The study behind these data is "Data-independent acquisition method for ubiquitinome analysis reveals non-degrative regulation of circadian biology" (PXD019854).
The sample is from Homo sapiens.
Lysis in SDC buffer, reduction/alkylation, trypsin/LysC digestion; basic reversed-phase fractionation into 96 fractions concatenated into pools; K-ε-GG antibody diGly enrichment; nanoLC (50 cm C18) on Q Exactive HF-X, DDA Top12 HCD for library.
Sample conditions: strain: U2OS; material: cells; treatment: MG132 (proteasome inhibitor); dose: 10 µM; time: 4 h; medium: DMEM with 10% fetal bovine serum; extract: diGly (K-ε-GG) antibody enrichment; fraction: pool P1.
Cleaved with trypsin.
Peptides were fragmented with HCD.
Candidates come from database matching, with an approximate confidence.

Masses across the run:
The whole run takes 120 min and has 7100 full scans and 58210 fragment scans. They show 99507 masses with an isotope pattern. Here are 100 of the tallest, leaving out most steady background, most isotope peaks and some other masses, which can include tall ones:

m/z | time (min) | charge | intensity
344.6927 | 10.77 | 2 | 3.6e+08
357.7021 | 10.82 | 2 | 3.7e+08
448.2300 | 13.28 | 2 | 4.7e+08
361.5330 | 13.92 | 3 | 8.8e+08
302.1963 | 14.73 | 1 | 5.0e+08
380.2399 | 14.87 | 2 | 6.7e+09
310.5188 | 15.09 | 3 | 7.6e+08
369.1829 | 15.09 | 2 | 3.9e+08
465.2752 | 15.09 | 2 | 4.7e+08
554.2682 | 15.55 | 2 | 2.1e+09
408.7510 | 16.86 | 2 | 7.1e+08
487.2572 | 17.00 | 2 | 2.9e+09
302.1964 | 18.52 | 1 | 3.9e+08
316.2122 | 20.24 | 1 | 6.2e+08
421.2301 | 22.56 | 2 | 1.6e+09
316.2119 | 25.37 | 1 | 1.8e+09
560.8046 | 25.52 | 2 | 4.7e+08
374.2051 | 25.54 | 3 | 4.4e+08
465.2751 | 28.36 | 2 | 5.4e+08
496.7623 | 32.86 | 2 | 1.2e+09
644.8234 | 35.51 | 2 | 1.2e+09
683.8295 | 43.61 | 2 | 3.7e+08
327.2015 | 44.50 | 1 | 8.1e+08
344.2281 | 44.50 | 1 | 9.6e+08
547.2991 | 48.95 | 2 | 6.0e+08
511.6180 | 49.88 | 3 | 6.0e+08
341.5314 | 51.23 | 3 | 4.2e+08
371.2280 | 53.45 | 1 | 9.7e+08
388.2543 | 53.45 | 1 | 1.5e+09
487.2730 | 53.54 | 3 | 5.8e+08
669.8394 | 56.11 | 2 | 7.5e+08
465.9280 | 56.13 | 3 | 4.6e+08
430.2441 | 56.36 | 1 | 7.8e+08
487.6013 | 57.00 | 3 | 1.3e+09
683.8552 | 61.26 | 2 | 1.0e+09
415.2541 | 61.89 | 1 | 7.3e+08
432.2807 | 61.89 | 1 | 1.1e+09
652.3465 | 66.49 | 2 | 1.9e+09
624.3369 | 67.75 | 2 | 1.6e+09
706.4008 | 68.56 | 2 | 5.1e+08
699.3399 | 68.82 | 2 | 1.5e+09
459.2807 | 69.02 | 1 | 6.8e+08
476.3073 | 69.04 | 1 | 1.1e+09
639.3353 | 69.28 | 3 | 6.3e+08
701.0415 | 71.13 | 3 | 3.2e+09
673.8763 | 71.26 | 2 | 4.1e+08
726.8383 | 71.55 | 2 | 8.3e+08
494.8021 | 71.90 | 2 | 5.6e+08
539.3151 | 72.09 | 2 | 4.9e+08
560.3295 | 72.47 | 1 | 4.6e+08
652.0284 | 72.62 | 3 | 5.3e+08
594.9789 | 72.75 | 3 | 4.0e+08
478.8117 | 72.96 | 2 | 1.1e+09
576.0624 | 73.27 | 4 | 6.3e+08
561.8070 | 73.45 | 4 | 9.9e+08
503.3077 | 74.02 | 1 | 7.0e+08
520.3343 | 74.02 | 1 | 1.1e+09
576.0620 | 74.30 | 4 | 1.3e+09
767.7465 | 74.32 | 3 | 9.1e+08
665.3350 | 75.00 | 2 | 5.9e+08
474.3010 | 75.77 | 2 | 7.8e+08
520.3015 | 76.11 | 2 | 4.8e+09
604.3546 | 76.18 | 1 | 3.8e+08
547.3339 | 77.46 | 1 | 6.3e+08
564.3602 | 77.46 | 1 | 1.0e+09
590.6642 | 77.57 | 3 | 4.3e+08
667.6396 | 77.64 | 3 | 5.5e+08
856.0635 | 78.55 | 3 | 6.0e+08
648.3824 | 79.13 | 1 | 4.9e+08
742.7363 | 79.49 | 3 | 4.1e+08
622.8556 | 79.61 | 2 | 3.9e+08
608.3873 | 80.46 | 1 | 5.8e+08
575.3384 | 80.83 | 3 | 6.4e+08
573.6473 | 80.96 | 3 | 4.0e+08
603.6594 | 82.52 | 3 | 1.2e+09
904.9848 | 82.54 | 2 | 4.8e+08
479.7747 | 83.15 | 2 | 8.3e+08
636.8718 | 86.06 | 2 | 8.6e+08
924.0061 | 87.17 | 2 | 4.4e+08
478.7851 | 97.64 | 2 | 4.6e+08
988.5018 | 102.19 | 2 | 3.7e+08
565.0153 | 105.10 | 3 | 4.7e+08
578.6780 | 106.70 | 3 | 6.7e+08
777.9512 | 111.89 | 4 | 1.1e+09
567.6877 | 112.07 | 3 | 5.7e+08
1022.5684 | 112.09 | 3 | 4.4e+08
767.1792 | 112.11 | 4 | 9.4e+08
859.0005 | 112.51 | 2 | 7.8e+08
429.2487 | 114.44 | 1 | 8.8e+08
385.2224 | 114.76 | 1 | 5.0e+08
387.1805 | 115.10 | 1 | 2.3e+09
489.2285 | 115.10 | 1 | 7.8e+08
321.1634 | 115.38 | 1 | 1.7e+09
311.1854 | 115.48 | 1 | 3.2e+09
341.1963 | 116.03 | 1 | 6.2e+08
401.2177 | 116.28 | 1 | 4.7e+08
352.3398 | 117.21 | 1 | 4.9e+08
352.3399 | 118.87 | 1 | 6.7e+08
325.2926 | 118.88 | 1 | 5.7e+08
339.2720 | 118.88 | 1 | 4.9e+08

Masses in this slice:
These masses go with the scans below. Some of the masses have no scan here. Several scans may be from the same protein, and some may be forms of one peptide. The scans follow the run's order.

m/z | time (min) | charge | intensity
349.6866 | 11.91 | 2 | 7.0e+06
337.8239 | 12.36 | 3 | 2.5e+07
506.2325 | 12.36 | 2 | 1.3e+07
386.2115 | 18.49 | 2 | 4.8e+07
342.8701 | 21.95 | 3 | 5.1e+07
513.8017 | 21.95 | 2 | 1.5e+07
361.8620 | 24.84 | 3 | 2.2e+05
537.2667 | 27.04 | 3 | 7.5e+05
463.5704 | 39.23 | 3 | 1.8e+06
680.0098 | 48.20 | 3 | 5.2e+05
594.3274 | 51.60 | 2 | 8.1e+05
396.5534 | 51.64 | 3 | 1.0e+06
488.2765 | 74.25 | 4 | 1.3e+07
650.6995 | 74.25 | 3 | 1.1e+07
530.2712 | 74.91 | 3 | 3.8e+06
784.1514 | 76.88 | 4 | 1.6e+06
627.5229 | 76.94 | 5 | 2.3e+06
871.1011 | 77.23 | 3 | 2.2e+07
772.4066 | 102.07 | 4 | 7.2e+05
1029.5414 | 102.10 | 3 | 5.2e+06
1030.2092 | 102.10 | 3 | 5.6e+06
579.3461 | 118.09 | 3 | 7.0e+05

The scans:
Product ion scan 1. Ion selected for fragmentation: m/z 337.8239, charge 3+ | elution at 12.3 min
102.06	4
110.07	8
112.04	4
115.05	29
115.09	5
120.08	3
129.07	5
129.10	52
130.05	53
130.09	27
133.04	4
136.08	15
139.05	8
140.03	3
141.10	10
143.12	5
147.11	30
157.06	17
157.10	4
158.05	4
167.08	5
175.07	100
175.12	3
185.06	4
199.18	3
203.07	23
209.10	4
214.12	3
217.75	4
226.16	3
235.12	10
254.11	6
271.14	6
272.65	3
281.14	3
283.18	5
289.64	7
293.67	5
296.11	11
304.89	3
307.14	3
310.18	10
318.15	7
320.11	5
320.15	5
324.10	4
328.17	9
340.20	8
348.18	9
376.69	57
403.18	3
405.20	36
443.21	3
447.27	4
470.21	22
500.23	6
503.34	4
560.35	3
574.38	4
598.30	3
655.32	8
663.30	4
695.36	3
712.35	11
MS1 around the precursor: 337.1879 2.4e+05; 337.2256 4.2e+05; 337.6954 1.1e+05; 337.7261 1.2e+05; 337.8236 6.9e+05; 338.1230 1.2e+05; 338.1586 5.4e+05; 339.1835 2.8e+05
Peaks accounted for: {"129.10": "y1-H2O", "130.09": "y1-NH3", "133.04": "immonium C(cam)", "136.08": "immonium Y", "147.11": "y1", "175.07": "a2", "185.06": "b2-H2O", "203.07": "b2", "310.18": "y2", "405.20": "y5++", "470.21": "y3", "500.23": "internal-PK(+114.04)C(+57.02)", "663.30": "internal-PK(+114.04)C(+57.02)Y", "712.35": "y4"}
Ranking:
* DSPK(+114.04)C(+57.02)YK - 99%

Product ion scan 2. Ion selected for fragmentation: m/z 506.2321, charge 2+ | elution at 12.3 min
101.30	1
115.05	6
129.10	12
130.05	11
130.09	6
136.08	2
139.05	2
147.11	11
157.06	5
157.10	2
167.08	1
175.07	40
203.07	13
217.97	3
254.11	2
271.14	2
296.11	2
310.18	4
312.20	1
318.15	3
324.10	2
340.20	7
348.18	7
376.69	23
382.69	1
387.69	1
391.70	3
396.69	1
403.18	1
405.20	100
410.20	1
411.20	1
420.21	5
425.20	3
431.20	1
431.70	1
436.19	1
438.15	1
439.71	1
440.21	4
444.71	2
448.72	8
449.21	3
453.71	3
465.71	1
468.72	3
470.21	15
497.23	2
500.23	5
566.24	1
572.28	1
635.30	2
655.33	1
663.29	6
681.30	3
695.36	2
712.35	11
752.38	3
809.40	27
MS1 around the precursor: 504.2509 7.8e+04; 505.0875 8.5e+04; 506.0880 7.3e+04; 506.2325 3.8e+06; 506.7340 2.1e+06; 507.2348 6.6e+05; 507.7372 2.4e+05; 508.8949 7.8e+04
Same neutral mass as scan 1, in a different charge state and at about the same time. The peaks in common include that scan's b2, y1, y2, y3, y4 and y5++.
Peaks accounted for: {"129.10": "y1-H2O", "130.09": "y1-NH3", "136.08": "immonium Y", "147.11": "y1", "175.07": "a2", "203.07": "b2", "296.11": "internal-C(+57.02)Y-CO", "310.18": "y2", "312.20": "internal-PK(+114.04)-CO", "324.10": "internal-C(+57.02)Y", "340.20": "internal-PK(+114.04)", "396.69": "y5-NH3++", "403.18": "internal-K(+114.04)C(+57.02)", "405.20": "y5++", "439.71": "y6-H2O++", "440.21": "y6-NH3++", "448.72": "y6++", "470.21": "y3", "497.23": "precursor-H2O++", "500.23": "internal-PK(+114.04)C(+57.02)", "566.24": "internal-K(+114.04)C(+57.02)Y", "663.29": "internal-PK(+114.04)C(+57.02)Y", "712.35": "y4", "809.40": "y5"}
Ranking:
* DSPK(+114.04)C(+57.02)YK - 99%

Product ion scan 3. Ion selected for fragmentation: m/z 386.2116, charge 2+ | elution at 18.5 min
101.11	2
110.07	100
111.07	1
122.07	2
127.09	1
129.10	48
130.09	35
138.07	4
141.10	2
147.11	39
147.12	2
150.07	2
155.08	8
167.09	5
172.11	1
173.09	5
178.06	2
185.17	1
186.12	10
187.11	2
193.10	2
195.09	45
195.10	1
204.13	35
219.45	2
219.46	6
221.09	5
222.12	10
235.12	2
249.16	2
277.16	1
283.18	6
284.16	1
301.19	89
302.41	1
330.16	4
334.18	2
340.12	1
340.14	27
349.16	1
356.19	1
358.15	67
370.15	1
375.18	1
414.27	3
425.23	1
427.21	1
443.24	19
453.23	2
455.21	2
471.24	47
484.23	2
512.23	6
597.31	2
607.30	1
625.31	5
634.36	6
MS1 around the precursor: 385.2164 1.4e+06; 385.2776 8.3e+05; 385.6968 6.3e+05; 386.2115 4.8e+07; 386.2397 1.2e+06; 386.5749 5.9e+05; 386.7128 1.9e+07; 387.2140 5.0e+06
Peaks accounted for: {"101.11": "immonium K", "110.07": "immonium H", "127.09": "internal-PG-CO", "129.10": "y1-H2O", "130.09": "y1-NH3", "147.11": "y1", "155.08": "internal-PG", "167.09": "a2", "186.12": "y2-H2O", "187.11": "y2-NH3", "193.10": "internal-GY-CO", "195.09": "b2", "204.13": "y2", "221.09": "internal-GY", "249.16": "internal-YI-CO", "277.16": "internal-YI", "283.18": "y3-H2O", "284.16": "y3-NH3", "301.19": "y3", "330.16": "a3", "334.18": "internal-GYI", "340.14": "b3-H2O", "358.15": "b3", "414.27": "y4", "443.24": "a4", "453.23": "b4-H2O", "471.24": "b4", "597.31": "a6", "607.30": "b6-H2O", "625.31": "b6", "634.36": "y6"}
Ranking:
* HGYIPGK - 99%

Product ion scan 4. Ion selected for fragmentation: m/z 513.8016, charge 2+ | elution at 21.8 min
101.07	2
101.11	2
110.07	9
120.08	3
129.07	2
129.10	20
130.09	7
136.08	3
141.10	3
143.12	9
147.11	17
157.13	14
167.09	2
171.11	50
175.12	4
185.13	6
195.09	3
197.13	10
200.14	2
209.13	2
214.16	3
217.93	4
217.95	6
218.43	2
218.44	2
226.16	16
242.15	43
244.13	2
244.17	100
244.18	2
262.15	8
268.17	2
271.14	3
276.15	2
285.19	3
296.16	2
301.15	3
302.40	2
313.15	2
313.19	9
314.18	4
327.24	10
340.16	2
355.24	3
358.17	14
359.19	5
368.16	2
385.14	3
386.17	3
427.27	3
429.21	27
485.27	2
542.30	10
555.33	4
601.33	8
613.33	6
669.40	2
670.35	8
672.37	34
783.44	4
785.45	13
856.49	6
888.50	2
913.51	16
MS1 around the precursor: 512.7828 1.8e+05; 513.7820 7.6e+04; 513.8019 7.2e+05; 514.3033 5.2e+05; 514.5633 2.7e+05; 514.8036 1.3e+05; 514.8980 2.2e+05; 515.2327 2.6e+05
Peaks accounted for: {"101.07": "internal-GA-CO", "101.11": "immonium K", "129.07": "internal-GA", "129.10": "y1-H2O", "130.09": "y1-NH3", "143.12": "a2", "147.11": "y1", "157.13": "internal-AI-CO", "171.11": "b2", "185.13": "internal-AI", "214.16": "a3", "226.16": "y2-H2O", "242.15": "b3", "244.17": "y2", "313.19": "internal-GAIA", "314.18": "internal-AK(+114.04)", "327.24": "a4", "355.24": "b4", "358.17": "internal-K(+114.04)D", "359.19": "y3", "427.27": "internal-IAK(+114.04)", "429.21": "internal-AK(+114.04)D", "542.30": "internal-IAK(+114.04)D", "601.33": "y4", "672.37": "y5", "783.44": "b7", "785.45": "y6", "856.49": "y7", "913.51": "y8"}
Ranking:
* LGAIAK(+114.04)DPK - 99%

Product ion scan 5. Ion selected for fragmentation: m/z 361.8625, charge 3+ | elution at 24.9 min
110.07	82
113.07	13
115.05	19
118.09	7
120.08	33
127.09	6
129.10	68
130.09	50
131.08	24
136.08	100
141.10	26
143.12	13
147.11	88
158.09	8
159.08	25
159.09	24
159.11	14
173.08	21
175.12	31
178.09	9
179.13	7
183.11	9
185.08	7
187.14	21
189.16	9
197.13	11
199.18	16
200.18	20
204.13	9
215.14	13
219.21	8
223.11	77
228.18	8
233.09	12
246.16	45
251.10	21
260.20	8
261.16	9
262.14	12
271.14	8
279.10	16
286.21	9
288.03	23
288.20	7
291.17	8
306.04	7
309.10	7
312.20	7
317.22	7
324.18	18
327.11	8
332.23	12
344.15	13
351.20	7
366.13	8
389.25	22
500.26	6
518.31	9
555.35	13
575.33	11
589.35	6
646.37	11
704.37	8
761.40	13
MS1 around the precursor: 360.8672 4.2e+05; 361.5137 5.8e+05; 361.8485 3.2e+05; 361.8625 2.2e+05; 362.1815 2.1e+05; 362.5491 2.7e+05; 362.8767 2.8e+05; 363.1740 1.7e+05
Peaks accounted for: none made
Ranking: no peptide assigned

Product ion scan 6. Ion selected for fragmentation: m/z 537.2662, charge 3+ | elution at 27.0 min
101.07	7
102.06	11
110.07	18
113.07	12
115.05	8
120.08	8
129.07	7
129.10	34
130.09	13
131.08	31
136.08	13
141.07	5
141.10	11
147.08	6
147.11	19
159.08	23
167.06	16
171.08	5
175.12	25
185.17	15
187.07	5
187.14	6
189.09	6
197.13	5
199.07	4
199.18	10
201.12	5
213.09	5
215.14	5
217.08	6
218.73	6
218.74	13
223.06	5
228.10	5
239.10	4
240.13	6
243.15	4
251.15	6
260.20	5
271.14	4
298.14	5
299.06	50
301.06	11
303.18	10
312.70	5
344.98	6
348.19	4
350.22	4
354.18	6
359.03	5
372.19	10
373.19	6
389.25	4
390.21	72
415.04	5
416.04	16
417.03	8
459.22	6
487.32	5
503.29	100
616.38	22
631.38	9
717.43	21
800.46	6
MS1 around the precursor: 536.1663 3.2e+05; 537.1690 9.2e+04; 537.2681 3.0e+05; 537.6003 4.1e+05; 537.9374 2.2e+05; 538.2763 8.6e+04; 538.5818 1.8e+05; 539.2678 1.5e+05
Peaks accounted for: {"101.07": "immonium Q", "102.06": "immonium E", "131.08": "a2", "141.07": "b2-H2O", "159.08": "b2", "175.12": "y1", "187.14": "internal-TL-CO", "189.09": "internal-SE-CO", "197.13": "internal-TL-H2O", "199.07": "internal-SE-H2O", "201.12": "internal-IS", "215.14": "internal-TL", "217.08": "internal-SE", "228.10": "b3-H2O", "243.15": "y4-H2O++", "303.18": "y2", "354.18": "internal-EK(+114.04)-H2O", "372.19": "internal-EK(+114.04)", "373.19": "y3-NH3", "390.21": "y3", "459.22": "internal-SEK(+114.04)", "503.29": "y4", "616.38": "y5", "717.43": "y6", "800.46": "y7-CH4SO"}
Ranking:
* ASSEK(+114.04)EM(+15.99)TLISQR - 99%

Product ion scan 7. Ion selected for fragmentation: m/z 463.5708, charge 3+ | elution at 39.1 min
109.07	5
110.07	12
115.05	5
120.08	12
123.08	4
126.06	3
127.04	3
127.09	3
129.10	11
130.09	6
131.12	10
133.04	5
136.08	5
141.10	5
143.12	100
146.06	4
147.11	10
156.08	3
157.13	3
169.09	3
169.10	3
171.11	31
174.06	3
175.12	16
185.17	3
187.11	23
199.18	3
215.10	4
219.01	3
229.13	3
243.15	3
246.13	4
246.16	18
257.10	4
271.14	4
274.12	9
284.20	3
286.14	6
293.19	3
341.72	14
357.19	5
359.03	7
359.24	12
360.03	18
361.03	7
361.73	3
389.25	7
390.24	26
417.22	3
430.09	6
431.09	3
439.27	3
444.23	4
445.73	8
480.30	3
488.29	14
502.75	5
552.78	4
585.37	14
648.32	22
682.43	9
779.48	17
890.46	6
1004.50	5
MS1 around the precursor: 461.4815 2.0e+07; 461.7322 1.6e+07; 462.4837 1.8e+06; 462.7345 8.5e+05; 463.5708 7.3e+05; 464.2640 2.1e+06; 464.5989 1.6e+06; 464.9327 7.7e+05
Peaks accounted for: {"133.04": "immonium C(cam)", "143.12": "a2", "171.11": "b2", "175.12": "y1", "187.11": "internal-DV-CO", "215.10": "internal-DV", "229.13": "y2-NH3", "246.16": "y2", "286.14": "b3", "357.19": "internal-NK(+114.04)", "359.24": "y3", "445.73": "y6++", "488.29": "y4", "502.75": "y7++", "648.32": "y5", "890.46": "y6", "1004.50": "y7"}
Ranking:
* GLDVNK(+114.04)C(+57.02)EIAR - 99%

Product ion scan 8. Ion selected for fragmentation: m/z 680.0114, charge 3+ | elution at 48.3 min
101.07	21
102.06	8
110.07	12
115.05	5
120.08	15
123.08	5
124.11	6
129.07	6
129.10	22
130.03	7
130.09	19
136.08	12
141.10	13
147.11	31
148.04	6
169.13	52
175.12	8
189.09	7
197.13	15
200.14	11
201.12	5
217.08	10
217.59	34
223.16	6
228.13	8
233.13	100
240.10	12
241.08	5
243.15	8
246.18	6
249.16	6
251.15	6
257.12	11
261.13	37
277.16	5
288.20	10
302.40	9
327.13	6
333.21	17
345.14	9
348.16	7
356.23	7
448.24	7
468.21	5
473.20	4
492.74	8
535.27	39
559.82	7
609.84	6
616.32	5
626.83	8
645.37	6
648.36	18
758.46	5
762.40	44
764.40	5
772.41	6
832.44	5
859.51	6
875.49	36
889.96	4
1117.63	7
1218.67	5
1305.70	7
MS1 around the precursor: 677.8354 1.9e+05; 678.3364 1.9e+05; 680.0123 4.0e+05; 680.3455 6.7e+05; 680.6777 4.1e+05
Peaks accounted for: {"101.07": "immonium Q", "102.06": "immonium E", "129.10": "y1-H2O", "130.09": "y1-NH3", "147.11": "y1", "189.09": "internal-ST", "197.13": "b2-CH4SO", "200.14": "internal-LN-CO", "201.12": "internal-LS", "217.08": "internal-SE", "228.13": "internal-LN", "233.13": "a2", "246.18": "y2", "257.12": "internal-QQ", "261.13": "b2", "327.13": "internal-SEQ-H2O", "333.21": "y3", "345.14": "internal-SEQ", "348.16": "b3", "356.23": "internal-K(+114.04)L", "448.24": "y4", "473.20": "internal-SEQQ", "535.27": "y5", "609.84": "y10++", "648.36": "y6", "762.40": "y7", "772.41": "y13-H2O++", "875.49": "y8", "1117.63": "y9", "1218.67": "y10", "1305.70": "y11"}
Ranking:
* M(+15.99)LSEQQSTK(+114.04)LNISDSVK - 99%

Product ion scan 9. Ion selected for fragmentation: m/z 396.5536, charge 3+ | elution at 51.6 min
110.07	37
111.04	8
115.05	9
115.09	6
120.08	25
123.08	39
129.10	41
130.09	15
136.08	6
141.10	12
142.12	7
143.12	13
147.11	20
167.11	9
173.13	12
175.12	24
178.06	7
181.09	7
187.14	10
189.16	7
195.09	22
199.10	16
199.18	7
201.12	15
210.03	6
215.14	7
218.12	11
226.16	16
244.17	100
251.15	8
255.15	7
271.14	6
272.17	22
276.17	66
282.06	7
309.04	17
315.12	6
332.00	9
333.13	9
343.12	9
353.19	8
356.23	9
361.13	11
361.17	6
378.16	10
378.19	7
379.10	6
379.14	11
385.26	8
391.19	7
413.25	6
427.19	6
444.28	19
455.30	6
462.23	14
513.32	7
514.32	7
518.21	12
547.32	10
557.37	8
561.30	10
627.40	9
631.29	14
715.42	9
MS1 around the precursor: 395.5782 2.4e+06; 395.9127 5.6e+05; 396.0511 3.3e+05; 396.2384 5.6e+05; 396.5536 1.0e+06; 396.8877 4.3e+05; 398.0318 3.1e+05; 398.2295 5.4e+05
Peaks accounted for: {"129.10": "y1-H2O", "130.09": "y1-NH3", "147.11": "y1", "226.16": "y2-H2O", "244.17": "y2", "444.28": "y4", "518.21": "b3", "557.37": "y5", "631.29": "b4"}
Ranking:
* K(+114.04)C(+57.02)DLISIPK - 99%

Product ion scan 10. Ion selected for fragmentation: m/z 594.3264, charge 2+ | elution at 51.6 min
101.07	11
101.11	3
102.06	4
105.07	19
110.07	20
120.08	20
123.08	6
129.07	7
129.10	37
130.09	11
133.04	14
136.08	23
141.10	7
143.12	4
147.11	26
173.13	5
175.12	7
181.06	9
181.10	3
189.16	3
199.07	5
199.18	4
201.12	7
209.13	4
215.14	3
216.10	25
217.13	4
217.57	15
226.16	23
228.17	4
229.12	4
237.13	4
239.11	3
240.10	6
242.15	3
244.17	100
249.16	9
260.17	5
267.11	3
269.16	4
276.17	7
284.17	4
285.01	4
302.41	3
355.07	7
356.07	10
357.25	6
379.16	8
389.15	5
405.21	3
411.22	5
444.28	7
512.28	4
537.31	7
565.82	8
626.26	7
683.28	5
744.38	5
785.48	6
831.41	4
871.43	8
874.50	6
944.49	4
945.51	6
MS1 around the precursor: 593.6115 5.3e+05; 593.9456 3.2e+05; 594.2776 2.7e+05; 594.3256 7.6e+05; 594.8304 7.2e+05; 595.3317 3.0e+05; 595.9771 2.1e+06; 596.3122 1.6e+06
The same neutral mass as scan 9, at another charge and at about the same time. Recurring here: scan 9's y1, y2 and y4.
Peaks accounted for: {"101.11": "immonium K", "129.10": "y1-H2O", "130.09": "y1-NH3", "133.04": "immonium C(cam)", "147.11": "y1", "226.16": "y2-H2O", "244.17": "y2", "357.25": "y3", "389.15": "internal-C(+57.02)DL", "444.28": "y4", "744.38": "b5", "785.48": "y7", "831.41": "b6", "944.49": "b7", "945.51": "y8"}
Ranking:
* K(+114.04)C(+57.02)DLISIPK - 99%

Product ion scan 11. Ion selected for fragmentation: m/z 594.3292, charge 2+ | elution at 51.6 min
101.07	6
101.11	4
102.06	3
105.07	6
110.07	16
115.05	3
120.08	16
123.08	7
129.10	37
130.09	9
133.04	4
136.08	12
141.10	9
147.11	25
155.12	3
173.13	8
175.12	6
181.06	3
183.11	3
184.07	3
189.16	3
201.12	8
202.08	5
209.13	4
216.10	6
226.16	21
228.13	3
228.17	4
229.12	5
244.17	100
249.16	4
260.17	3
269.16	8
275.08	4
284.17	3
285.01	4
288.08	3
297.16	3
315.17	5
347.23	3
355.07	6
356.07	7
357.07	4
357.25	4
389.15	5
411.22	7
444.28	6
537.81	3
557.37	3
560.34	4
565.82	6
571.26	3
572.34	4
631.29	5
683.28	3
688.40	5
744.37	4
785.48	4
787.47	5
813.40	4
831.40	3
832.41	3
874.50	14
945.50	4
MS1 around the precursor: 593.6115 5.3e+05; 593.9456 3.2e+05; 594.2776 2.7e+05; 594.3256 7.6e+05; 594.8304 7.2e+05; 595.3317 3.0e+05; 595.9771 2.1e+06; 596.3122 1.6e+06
Same neutral mass as scan 9, in a different charge state and at about the same time. The peaks in common include that scan's b4, y1, y2, y4 and y5.
Peaks accounted for: {"101.11": "immonium K", "129.10": "y1-H2O", "130.09": "y1-NH3", "133.04": "immonium C(cam)", "147.11": "y1", "226.16": "y2-H2O", "244.17": "y2", "357.25": "y3", "389.15": "internal-C(+57.02)DL", "444.28": "y4", "557.37": "y5", "631.29": "b4", "744.37": "b5", "785.48": "y7", "813.40": "b6-H2O", "831.40": "b6", "945.50": "y8"}
Ranking:
* K(+114.04)C(+57.02)DLISIPK - 99%
Looks chimeric with: GGSISVQVNSIK/2 at m/z 594.83, with b2 115.05, b3 202.08, b4 315.17, y3 347.23, y5 560.34, y6 688.40, y7 787.47, y8 874.50

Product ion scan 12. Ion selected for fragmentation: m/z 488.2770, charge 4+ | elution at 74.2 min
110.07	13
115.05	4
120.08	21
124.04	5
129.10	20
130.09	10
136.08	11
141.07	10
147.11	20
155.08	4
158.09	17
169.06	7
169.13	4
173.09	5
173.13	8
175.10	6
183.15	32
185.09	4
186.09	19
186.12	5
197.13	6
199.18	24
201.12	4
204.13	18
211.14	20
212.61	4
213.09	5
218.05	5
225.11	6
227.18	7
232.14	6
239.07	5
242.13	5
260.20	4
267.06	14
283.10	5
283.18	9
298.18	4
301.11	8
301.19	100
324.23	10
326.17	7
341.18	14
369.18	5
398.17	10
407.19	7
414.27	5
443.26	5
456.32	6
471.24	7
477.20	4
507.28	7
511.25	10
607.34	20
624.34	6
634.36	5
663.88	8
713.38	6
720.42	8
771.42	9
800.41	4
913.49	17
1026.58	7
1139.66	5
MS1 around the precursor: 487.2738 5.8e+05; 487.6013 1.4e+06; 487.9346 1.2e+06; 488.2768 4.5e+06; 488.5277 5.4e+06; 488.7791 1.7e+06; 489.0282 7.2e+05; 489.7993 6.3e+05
Compared with scan 3, the neutral mass is about 1178.67 Da heavier. Shared peaks include scan 3's y1, y2, y3, y4 and y6.
Peaks accounted for: {"110.07": "immonium H", "129.10": "y1-H2O", "130.09": "y1-NH3", "136.08": "immonium Y", "147.11": "y1", "155.08": "internal-PG", "158.09": "a2", "169.06": "b2-NH3", "173.13": "internal-IS-CO", "183.15": "internal-PI-CO", "185.09": "internal-DP-CO", "186.09": "b2", "186.12": "y2-H2O", "199.18": "internal-IL-CO", "201.12": "internal-IS", "204.13": "y2", "211.14": "internal-PI", "213.09": "internal-DP", "227.18": "internal-IL", "283.10": "b3-H2O", "283.18": "y3-H2O", "301.11": "b3", "301.19": "y3", "324.23": "internal-PIL", "326.17": "internal-DPI", "398.17": "b4", "414.27": "y4", "443.26": "internal-SLK(+114.04)", "471.24": "internal-HGYI", "507.28": "y8++", "511.25": "b5", "607.34": "y10++", "624.34": "b6", "634.36": "y6", "663.88": "y11++", "720.42": "y12++", "771.42": "y7"}
Ranking:
* NADPILISLK(+114.04)HGYIPGK - 99%

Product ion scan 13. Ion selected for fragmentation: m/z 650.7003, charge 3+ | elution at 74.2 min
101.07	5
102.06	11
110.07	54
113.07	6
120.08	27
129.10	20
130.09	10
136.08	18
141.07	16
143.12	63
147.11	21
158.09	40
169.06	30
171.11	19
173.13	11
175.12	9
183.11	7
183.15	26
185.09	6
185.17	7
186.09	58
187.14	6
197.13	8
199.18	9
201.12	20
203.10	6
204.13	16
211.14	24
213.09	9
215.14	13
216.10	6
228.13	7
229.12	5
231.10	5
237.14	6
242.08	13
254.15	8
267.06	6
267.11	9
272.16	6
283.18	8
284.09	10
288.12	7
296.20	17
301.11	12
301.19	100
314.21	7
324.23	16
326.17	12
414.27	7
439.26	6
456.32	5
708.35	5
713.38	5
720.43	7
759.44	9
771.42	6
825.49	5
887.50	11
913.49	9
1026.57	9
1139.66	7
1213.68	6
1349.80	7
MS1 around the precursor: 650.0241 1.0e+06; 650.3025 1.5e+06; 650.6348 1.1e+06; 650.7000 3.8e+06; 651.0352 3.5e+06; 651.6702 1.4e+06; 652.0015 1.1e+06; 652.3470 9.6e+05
The same neutral mass as scan 12, in a different charge state and at about the same time. Recurring here: scan 12's b2, b3, y1, y2, y3, y4, y7 and y12++.
Peaks accounted for: {"110.07": "immonium H", "129.10": "y1-H2O", "130.09": "y1-NH3", "136.08": "immonium Y", "147.11": "y1", "158.09": "a2", "169.06": "b2-NH3", "173.13": "internal-IS-CO", "183.11": "internal-IS-H2O", "183.15": "internal-PI-CO", "185.09": "internal-DP-CO", "186.09": "b2", "201.12": "internal-IS", "204.13": "y2", "211.14": "internal-PI", "213.09": "internal-DP", "283.18": "y3-H2O", "284.09": "b3-NH3", "296.20": "internal-LIS-H2O", "301.11": "b3", "301.19": "y3", "314.21": "internal-LIS", "324.23": "internal-PIL", "326.17": "internal-DPI", "414.27": "y4", "439.26": "internal-DPIL", "720.43": "y12++", "771.42": "y7", "825.49": "y14++", "1213.68": "y10"}
Ranking:
* NADPILISLK(+114.04)HGYIPGK - 99%

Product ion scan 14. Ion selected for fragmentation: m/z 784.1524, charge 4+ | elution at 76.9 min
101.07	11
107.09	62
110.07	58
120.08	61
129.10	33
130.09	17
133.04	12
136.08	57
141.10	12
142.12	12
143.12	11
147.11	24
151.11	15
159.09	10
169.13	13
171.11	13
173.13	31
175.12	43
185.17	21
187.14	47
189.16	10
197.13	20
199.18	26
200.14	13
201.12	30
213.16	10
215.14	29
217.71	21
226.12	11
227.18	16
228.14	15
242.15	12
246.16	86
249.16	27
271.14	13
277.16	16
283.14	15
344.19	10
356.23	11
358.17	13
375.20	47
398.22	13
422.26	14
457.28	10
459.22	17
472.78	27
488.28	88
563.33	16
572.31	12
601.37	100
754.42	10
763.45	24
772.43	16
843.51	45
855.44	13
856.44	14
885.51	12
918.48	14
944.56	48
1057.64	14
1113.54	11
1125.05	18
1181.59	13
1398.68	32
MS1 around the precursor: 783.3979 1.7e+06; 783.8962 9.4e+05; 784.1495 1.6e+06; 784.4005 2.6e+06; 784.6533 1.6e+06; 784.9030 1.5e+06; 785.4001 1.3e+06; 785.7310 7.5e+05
Peaks accounted for: {"110.07": "immonium H", "120.08": "immonium F", "133.04": "immonium C(cam)", "143.12": "internal-IG-CO", "171.11": "internal-IG", "173.13": "internal-TV-CO", "175.12": "y1", "185.17": "internal-VI-CO", "187.14": "a2", "197.13": "b2-H2O", "199.18": "internal-II-CO", "201.12": "internal-TV", "213.16": "internal-VI", "215.14": "b2", "227.18": "internal-II", "246.16": "y2", "344.19": "internal-K(+114.04)T", "356.23": "internal-K(+114.04)I", "358.17": "y3-NH3", "375.20": "y3", "422.26": "y6++", "457.28": "internal-LTK(+114.04)", "459.22": "internal-TDK(+114.04)", "472.78": "y7++", "488.28": "y4", "572.31": "b4", "601.37": "y5", "754.42": "b6-H2O", "772.43": "b6", "843.51": "y6", "885.51": "b7", "944.56": "y7", "1057.64": "y8", "1125.05": "y19++", "1181.59": "y20++"}
Ranking:
* LTDK(+114.04)TVIGC(+57.02)SGFHGDC(+57.02)LTLTK(+114.04)IIEAR - 40%

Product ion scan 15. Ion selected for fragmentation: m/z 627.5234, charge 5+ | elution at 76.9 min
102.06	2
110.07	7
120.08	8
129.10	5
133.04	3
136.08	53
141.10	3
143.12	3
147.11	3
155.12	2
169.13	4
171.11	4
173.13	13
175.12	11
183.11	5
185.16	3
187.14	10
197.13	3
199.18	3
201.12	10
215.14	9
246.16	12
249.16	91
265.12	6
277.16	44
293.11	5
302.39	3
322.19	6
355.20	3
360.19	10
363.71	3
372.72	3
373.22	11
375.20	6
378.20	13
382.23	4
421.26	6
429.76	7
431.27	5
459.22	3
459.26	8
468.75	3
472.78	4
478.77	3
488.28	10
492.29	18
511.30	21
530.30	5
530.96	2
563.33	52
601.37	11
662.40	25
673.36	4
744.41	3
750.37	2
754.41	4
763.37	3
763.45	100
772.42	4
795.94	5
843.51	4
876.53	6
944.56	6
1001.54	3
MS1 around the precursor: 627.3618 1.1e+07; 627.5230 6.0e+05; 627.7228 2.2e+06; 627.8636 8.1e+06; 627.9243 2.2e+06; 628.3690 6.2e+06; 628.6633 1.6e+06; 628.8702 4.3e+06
Peaks accounted for: {"102.06": "immonium E", "110.07": "immonium H", "120.08": "immonium F", "133.04": "immonium C(cam)", "175.12": "y1", "187.14": "a2", "197.13": "b2-H2O", "215.14": "b2", "246.16": "y2", "375.20": "y3", "378.20": "b6-NH3++", "472.78": "y7++", "488.28": "y4", "601.37": "y5", "673.36": "b5", "750.37": "y19+++", "754.41": "b6-H2O", "772.42": "b6", "843.51": "y6", "944.56": "y7"}
Ranking:
* LTDK(+114.04)TVIGC(+57.02)SGFHGDC(+57.02)LTLTK(+114.04)IIEAR - 40%

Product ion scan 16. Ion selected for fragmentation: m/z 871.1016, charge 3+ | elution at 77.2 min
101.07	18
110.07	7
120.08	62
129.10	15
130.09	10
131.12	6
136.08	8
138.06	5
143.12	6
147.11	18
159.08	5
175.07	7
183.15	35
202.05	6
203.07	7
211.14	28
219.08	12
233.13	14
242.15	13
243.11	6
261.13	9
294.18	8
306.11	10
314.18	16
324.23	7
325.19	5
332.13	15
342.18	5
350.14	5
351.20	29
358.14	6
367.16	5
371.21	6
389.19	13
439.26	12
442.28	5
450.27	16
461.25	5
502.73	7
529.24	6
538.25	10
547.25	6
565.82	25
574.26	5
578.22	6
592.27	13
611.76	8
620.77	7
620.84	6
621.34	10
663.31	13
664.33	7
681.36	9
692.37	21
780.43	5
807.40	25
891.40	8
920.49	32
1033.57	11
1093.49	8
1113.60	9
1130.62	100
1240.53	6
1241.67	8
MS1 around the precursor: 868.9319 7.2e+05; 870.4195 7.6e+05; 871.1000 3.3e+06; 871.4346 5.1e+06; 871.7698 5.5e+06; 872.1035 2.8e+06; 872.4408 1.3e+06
Peaks accounted for: {"101.07": "immonium Q", "120.08": "immonium F", "129.10": "y1-H2O", "130.09": "y1-NH3", "147.11": "y1", "159.08": "internal-SA", "175.07": "a2", "183.15": "internal-PL-CO", "203.07": "b2", "211.14": "internal-PL", "219.08": "internal-AM(+15.99)", "233.13": "internal-M(+15.99)L-CO", "242.15": "internal-LQ", "243.11": "internal-NQ", "261.13": "internal-M(+15.99)L", "294.18": "y2", "306.11": "internal-SAM(+15.99)", "314.18": "internal-K(+114.04)A", "324.23": "internal-PLL", "332.13": "b3-H2O", "342.18": "internal-NQV", "350.14": "b3", "351.20": "y3", "358.14": "internal-DNQ", "371.21": "internal-K(+114.04)AG", "389.19": "b7++", "439.26": "internal-PLLD", "450.27": "y4", "461.25": "internal-FK(+114.04)A", "502.73": "b10-H2O++", "538.25": "b11-H2O++", "547.25": "b11++", "565.82": "y10++", "574.26": "b4-H2O", "592.27": "b4", "611.76": "b12-H2O++", "620.77": "b12++", "620.84": "y11-H2O++", "621.34": "y11-H2O++ isotope", "663.31": "b5", "681.36": "internal-PLLDNQ", "692.37": "y6", "807.40": "y7", "920.49": "y8", "1033.57": "y9", "1093.49": "b11", "1113.60": "y10-NH3", "1130.62": "y10", "1240.53": "b12"}
Ranking:
* DSFK(+114.04)AGGSASAM(+15.99)LQPLLDNQVGFK - 99%

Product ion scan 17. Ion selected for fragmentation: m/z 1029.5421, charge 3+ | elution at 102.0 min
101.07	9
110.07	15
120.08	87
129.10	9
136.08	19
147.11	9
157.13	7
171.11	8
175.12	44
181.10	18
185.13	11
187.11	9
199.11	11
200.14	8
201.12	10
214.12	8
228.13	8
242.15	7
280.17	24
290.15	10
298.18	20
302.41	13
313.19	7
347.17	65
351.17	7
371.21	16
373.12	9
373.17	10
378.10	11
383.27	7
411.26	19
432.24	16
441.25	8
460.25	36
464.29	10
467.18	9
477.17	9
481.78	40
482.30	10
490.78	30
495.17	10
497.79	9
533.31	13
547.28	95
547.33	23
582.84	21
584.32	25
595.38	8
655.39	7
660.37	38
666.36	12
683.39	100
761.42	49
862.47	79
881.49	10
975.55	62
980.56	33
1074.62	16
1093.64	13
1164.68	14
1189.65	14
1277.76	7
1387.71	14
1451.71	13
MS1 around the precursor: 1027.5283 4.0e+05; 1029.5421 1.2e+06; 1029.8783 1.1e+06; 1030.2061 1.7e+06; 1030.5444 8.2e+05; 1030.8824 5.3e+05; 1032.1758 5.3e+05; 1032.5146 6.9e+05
Peaks accounted for: {"101.07": "immonium Q", "157.13": "internal-LA-CO", "171.11": "internal-LG", "175.12": "y1", "181.10": "internal-PT-H2O", "185.13": "internal-LA", "199.11": "internal-PT", "201.12": "internal-TV", "214.12": "internal-NV", "242.15": "internal-ALG", "280.17": "internal-VPT-H2O", "290.15": "y2", "298.18": "internal-VPT", "313.19": "internal-NVV", "347.17": "y3", "371.21": "b2", "373.17": "internal-LGSD", "378.10": "internal-DM(+15.99)D", "411.26": "internal-PTVL", "432.24": "b7-H2O++", "441.25": "b7++", "460.25": "y4", "477.17": "internal-DVDM(+15.99)", "481.78": "b8-H2O++", "482.30": "internal-PTVLA", "490.78": "b8++", "547.28": "y5", "547.33": "b9++", "582.84": "b10++", "584.32": "b4", "595.38": "internal-PTVLAL", "655.39": "a5", "660.37": "y6", "666.36": "b5-NH3", "683.39": "b5", "761.42": "y7", "862.47": "y8", "881.49": "b7", "975.55": "y9", "980.56": "b8", "1074.62": "y10", "1093.64": "b9", "1164.68": "b10", "1189.65": "y11", "1277.76": "b11", "1387.71": "y13-CH4SO", "1451.71": "y13"}
Ranking:
* K(+114.04)QNVVPTVLALGSDVDM(+15.99)DVLTTLSLGDR - 99%

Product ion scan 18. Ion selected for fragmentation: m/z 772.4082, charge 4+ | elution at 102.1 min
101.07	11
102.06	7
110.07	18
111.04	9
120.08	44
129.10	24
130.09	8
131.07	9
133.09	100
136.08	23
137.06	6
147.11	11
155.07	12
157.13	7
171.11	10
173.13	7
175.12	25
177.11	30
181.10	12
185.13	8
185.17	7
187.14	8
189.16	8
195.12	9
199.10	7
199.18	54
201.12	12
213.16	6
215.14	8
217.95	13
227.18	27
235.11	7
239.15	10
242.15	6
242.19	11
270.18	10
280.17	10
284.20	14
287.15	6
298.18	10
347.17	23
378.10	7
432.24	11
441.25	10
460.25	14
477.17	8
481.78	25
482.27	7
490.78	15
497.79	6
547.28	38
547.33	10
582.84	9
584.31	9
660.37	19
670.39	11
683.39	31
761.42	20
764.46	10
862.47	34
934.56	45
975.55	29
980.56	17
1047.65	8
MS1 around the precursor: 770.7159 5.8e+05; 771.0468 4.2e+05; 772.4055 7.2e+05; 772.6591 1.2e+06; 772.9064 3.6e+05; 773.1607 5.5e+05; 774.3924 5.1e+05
Same neutral mass as scan 17, at another charge and at about the same time. Shared peaks include scan 17's y1, y3, y4, y5, y6, y7, y8 and y9.
Peaks accounted for: {"101.07": "immonium Q", "175.12": "y1", "242.15": "internal-ALG", "280.17": "internal-VPT-H2O", "284.20": "internal-VLA", "298.18": "internal-VPT", "347.17": "y3", "378.10": "internal-DM(+15.99)D", "432.24": "b7-H2O++", "441.25": "b7++", "460.25": "y4", "477.17": "internal-DVDM(+15.99)", "481.78": "b8-H2O++", "482.27": "b8-NH3++", "490.78": "b8++", "547.28": "y5", "547.33": "b9++", "582.84": "b10++", "584.31": "b4", "660.37": "y6", "683.39": "b5", "761.42": "y7", "862.47": "y8", "975.55": "y9", "980.56": "b8"}
Ranking:
* K(+114.04)QNVVPTVLALGSDVDM(+15.99)DVLTTLSLGDR - 99%

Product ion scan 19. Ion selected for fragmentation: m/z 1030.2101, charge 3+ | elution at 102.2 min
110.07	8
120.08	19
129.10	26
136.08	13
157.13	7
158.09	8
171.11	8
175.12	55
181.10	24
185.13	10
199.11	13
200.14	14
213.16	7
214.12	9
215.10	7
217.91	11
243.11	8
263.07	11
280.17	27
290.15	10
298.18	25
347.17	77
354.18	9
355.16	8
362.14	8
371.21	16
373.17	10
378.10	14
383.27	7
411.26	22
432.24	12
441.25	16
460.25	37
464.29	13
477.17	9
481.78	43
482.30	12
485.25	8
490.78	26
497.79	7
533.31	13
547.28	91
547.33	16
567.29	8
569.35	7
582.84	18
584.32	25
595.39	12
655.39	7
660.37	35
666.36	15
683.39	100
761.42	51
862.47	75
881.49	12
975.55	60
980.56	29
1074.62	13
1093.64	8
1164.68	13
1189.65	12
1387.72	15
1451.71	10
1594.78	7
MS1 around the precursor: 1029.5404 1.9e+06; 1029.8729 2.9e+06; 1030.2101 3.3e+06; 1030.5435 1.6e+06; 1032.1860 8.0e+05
Peaks accounted for: {"157.13": "internal-LA-CO", "158.09": "y1-NH3", "171.11": "internal-LG", "175.12": "y1", "181.10": "internal-PT-H2O", "185.13": "internal-LA", "199.11": "internal-PT", "213.16": "internal-VL", "214.12": "internal-NV", "215.10": "internal-DV", "243.11": "internal-QN", "263.07": "internal-DM(+15.99)", "280.17": "internal-VPT-H2O", "290.15": "y2", "298.18": "internal-VPT", "347.17": "y3", "354.18": "b2-NH3", "362.14": "internal-VDM(+15.99)", "371.21": "b2", "373.17": "internal-LGSD", "378.10": "internal-DM(+15.99)D", "411.26": "internal-PTVL", "432.24": "b7-H2O++", "441.25": "b7++", "460.25": "y4", "477.17": "internal-DVDM(+15.99)", "481.78": "b8-H2O++", "482.30": "internal-PTVLA", "485.25": "b3", "490.78": "b8++", "547.28": "y5", "547.33": "b9++", "567.29": "b4-NH3", "582.84": "b10++", "584.32": "b4", "595.39": "internal-PTVLAL", "655.39": "a5", "660.37": "y6", "666.36": "b5-NH3", "683.39": "b5", "761.42": "y7", "862.47": "y8", "881.49": "b7", "975.55": "y9", "980.56": "b8", "1074.62": "y10", "1093.64": "b9", "1164.68": "b10", "1189.65": "y11", "1387.72": "y13-CH4SO", "1451.71": "y13"}
Ranking:
* K(+114.04)QNVVPTVLALGSDVDM(+15.99)DVLTTLSLGDR with an M+2 precursor - 99%

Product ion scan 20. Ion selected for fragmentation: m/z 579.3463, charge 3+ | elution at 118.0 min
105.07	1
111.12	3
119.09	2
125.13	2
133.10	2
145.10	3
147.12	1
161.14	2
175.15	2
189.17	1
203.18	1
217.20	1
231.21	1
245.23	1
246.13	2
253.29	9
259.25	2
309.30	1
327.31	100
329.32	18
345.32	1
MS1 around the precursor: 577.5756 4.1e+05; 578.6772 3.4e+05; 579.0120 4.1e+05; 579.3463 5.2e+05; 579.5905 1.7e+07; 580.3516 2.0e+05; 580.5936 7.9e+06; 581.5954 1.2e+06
Peaks accounted for: none made
Ranking: no peptide assigned

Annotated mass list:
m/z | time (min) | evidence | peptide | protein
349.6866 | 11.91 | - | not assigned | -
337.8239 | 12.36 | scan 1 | DSPK(+114.04)C(+57.02)YK | PSMB1
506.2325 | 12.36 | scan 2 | DSPK(+114.04)C(+57.02)YK | PSMB1
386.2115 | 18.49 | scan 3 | HGYIPGK | CORO1C
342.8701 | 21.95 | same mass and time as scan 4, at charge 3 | LGAIAK(+114.04)DPK | COL6A2
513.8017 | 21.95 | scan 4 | LGAIAK(+114.04)DPK | COL6A2
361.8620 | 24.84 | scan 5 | not assigned | -
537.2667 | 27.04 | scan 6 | ASSEK(+114.04)EM(+15.99)TLISQR | ZNF518A
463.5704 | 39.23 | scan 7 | GLDVNK(+114.04)C(+57.02)EIAR | CORO1C
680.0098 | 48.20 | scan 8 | M(+15.99)LSEQQSTK(+114.04)LNISDSVK | ZNF518A
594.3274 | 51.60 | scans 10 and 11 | K(+114.04)C(+57.02)DLISIPK | CORO1C
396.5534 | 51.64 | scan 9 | K(+114.04)C(+57.02)DLISIPK | CORO1C
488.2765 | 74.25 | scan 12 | NADPILISLK(+114.04)HGYIPGK | CORO1C
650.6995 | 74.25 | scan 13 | NADPILISLK(+114.04)HGYIPGK | CORO1C
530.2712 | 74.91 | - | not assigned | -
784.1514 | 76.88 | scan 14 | LTDK(+114.04)TVIGC(+57.02)SGFHGDC(+57.02)LTLTK(+114.04)IIEAR (only a guess) | PSMB1, if the peptide is right
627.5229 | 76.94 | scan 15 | LTDK(+114.04)TVIGC(+57.02)SGFHGDC(+57.02)LTLTK(+114.04)IIEAR (only a guess) | PSMB1, if the peptide is right
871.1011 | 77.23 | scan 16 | DSFK(+114.04)AGGSASAM(+15.99)LQPLLDNQVGFK | PSMB1
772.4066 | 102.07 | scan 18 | K(+114.04)QNVVPTVLALGSDVDM(+15.99)DVLTTLSLGDR | COL6A2
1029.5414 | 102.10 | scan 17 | K(+114.04)QNVVPTVLALGSDVDM(+15.99)DVLTTLSLGDR | COL6A2
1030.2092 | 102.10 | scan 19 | K(+114.04)QNVVPTVLALGSDVDM(+15.99)DVLTTLSLGDR with an M+2 precursor | COL6A2
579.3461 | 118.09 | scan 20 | not assigned | -

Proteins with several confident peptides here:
- Scans 1, 2 and 16: 2 peptides of Proteasome subunit beta type-1 (PSMB1, P20618). These scans cover residues 67-73 and 161-184 of its 241 residues. Scans 14 and 15 may belong here too.
- Scans 3, 7, 9, 10, 11, 12 and 13: 4 peptides of Coronin-1C (CORO1C, Q9ULV4). These scans cover residues 324-334, 382-398 and 419-427 of its 474 residues.
- Scans 4, 17, 18 and 19: 2 peptides of Collagen alpha-2(VI) chain (COL6A2, P12110). These scans cover residues 645-653 and 966-993 of its 1019 residues.
- Scans 6 and 8: 2 peptides of Zinc finger protein 518A (ZNF518A, Q6AHZ1). These scans cover residues 525-537 and 1067-1083 of its 1483 residues.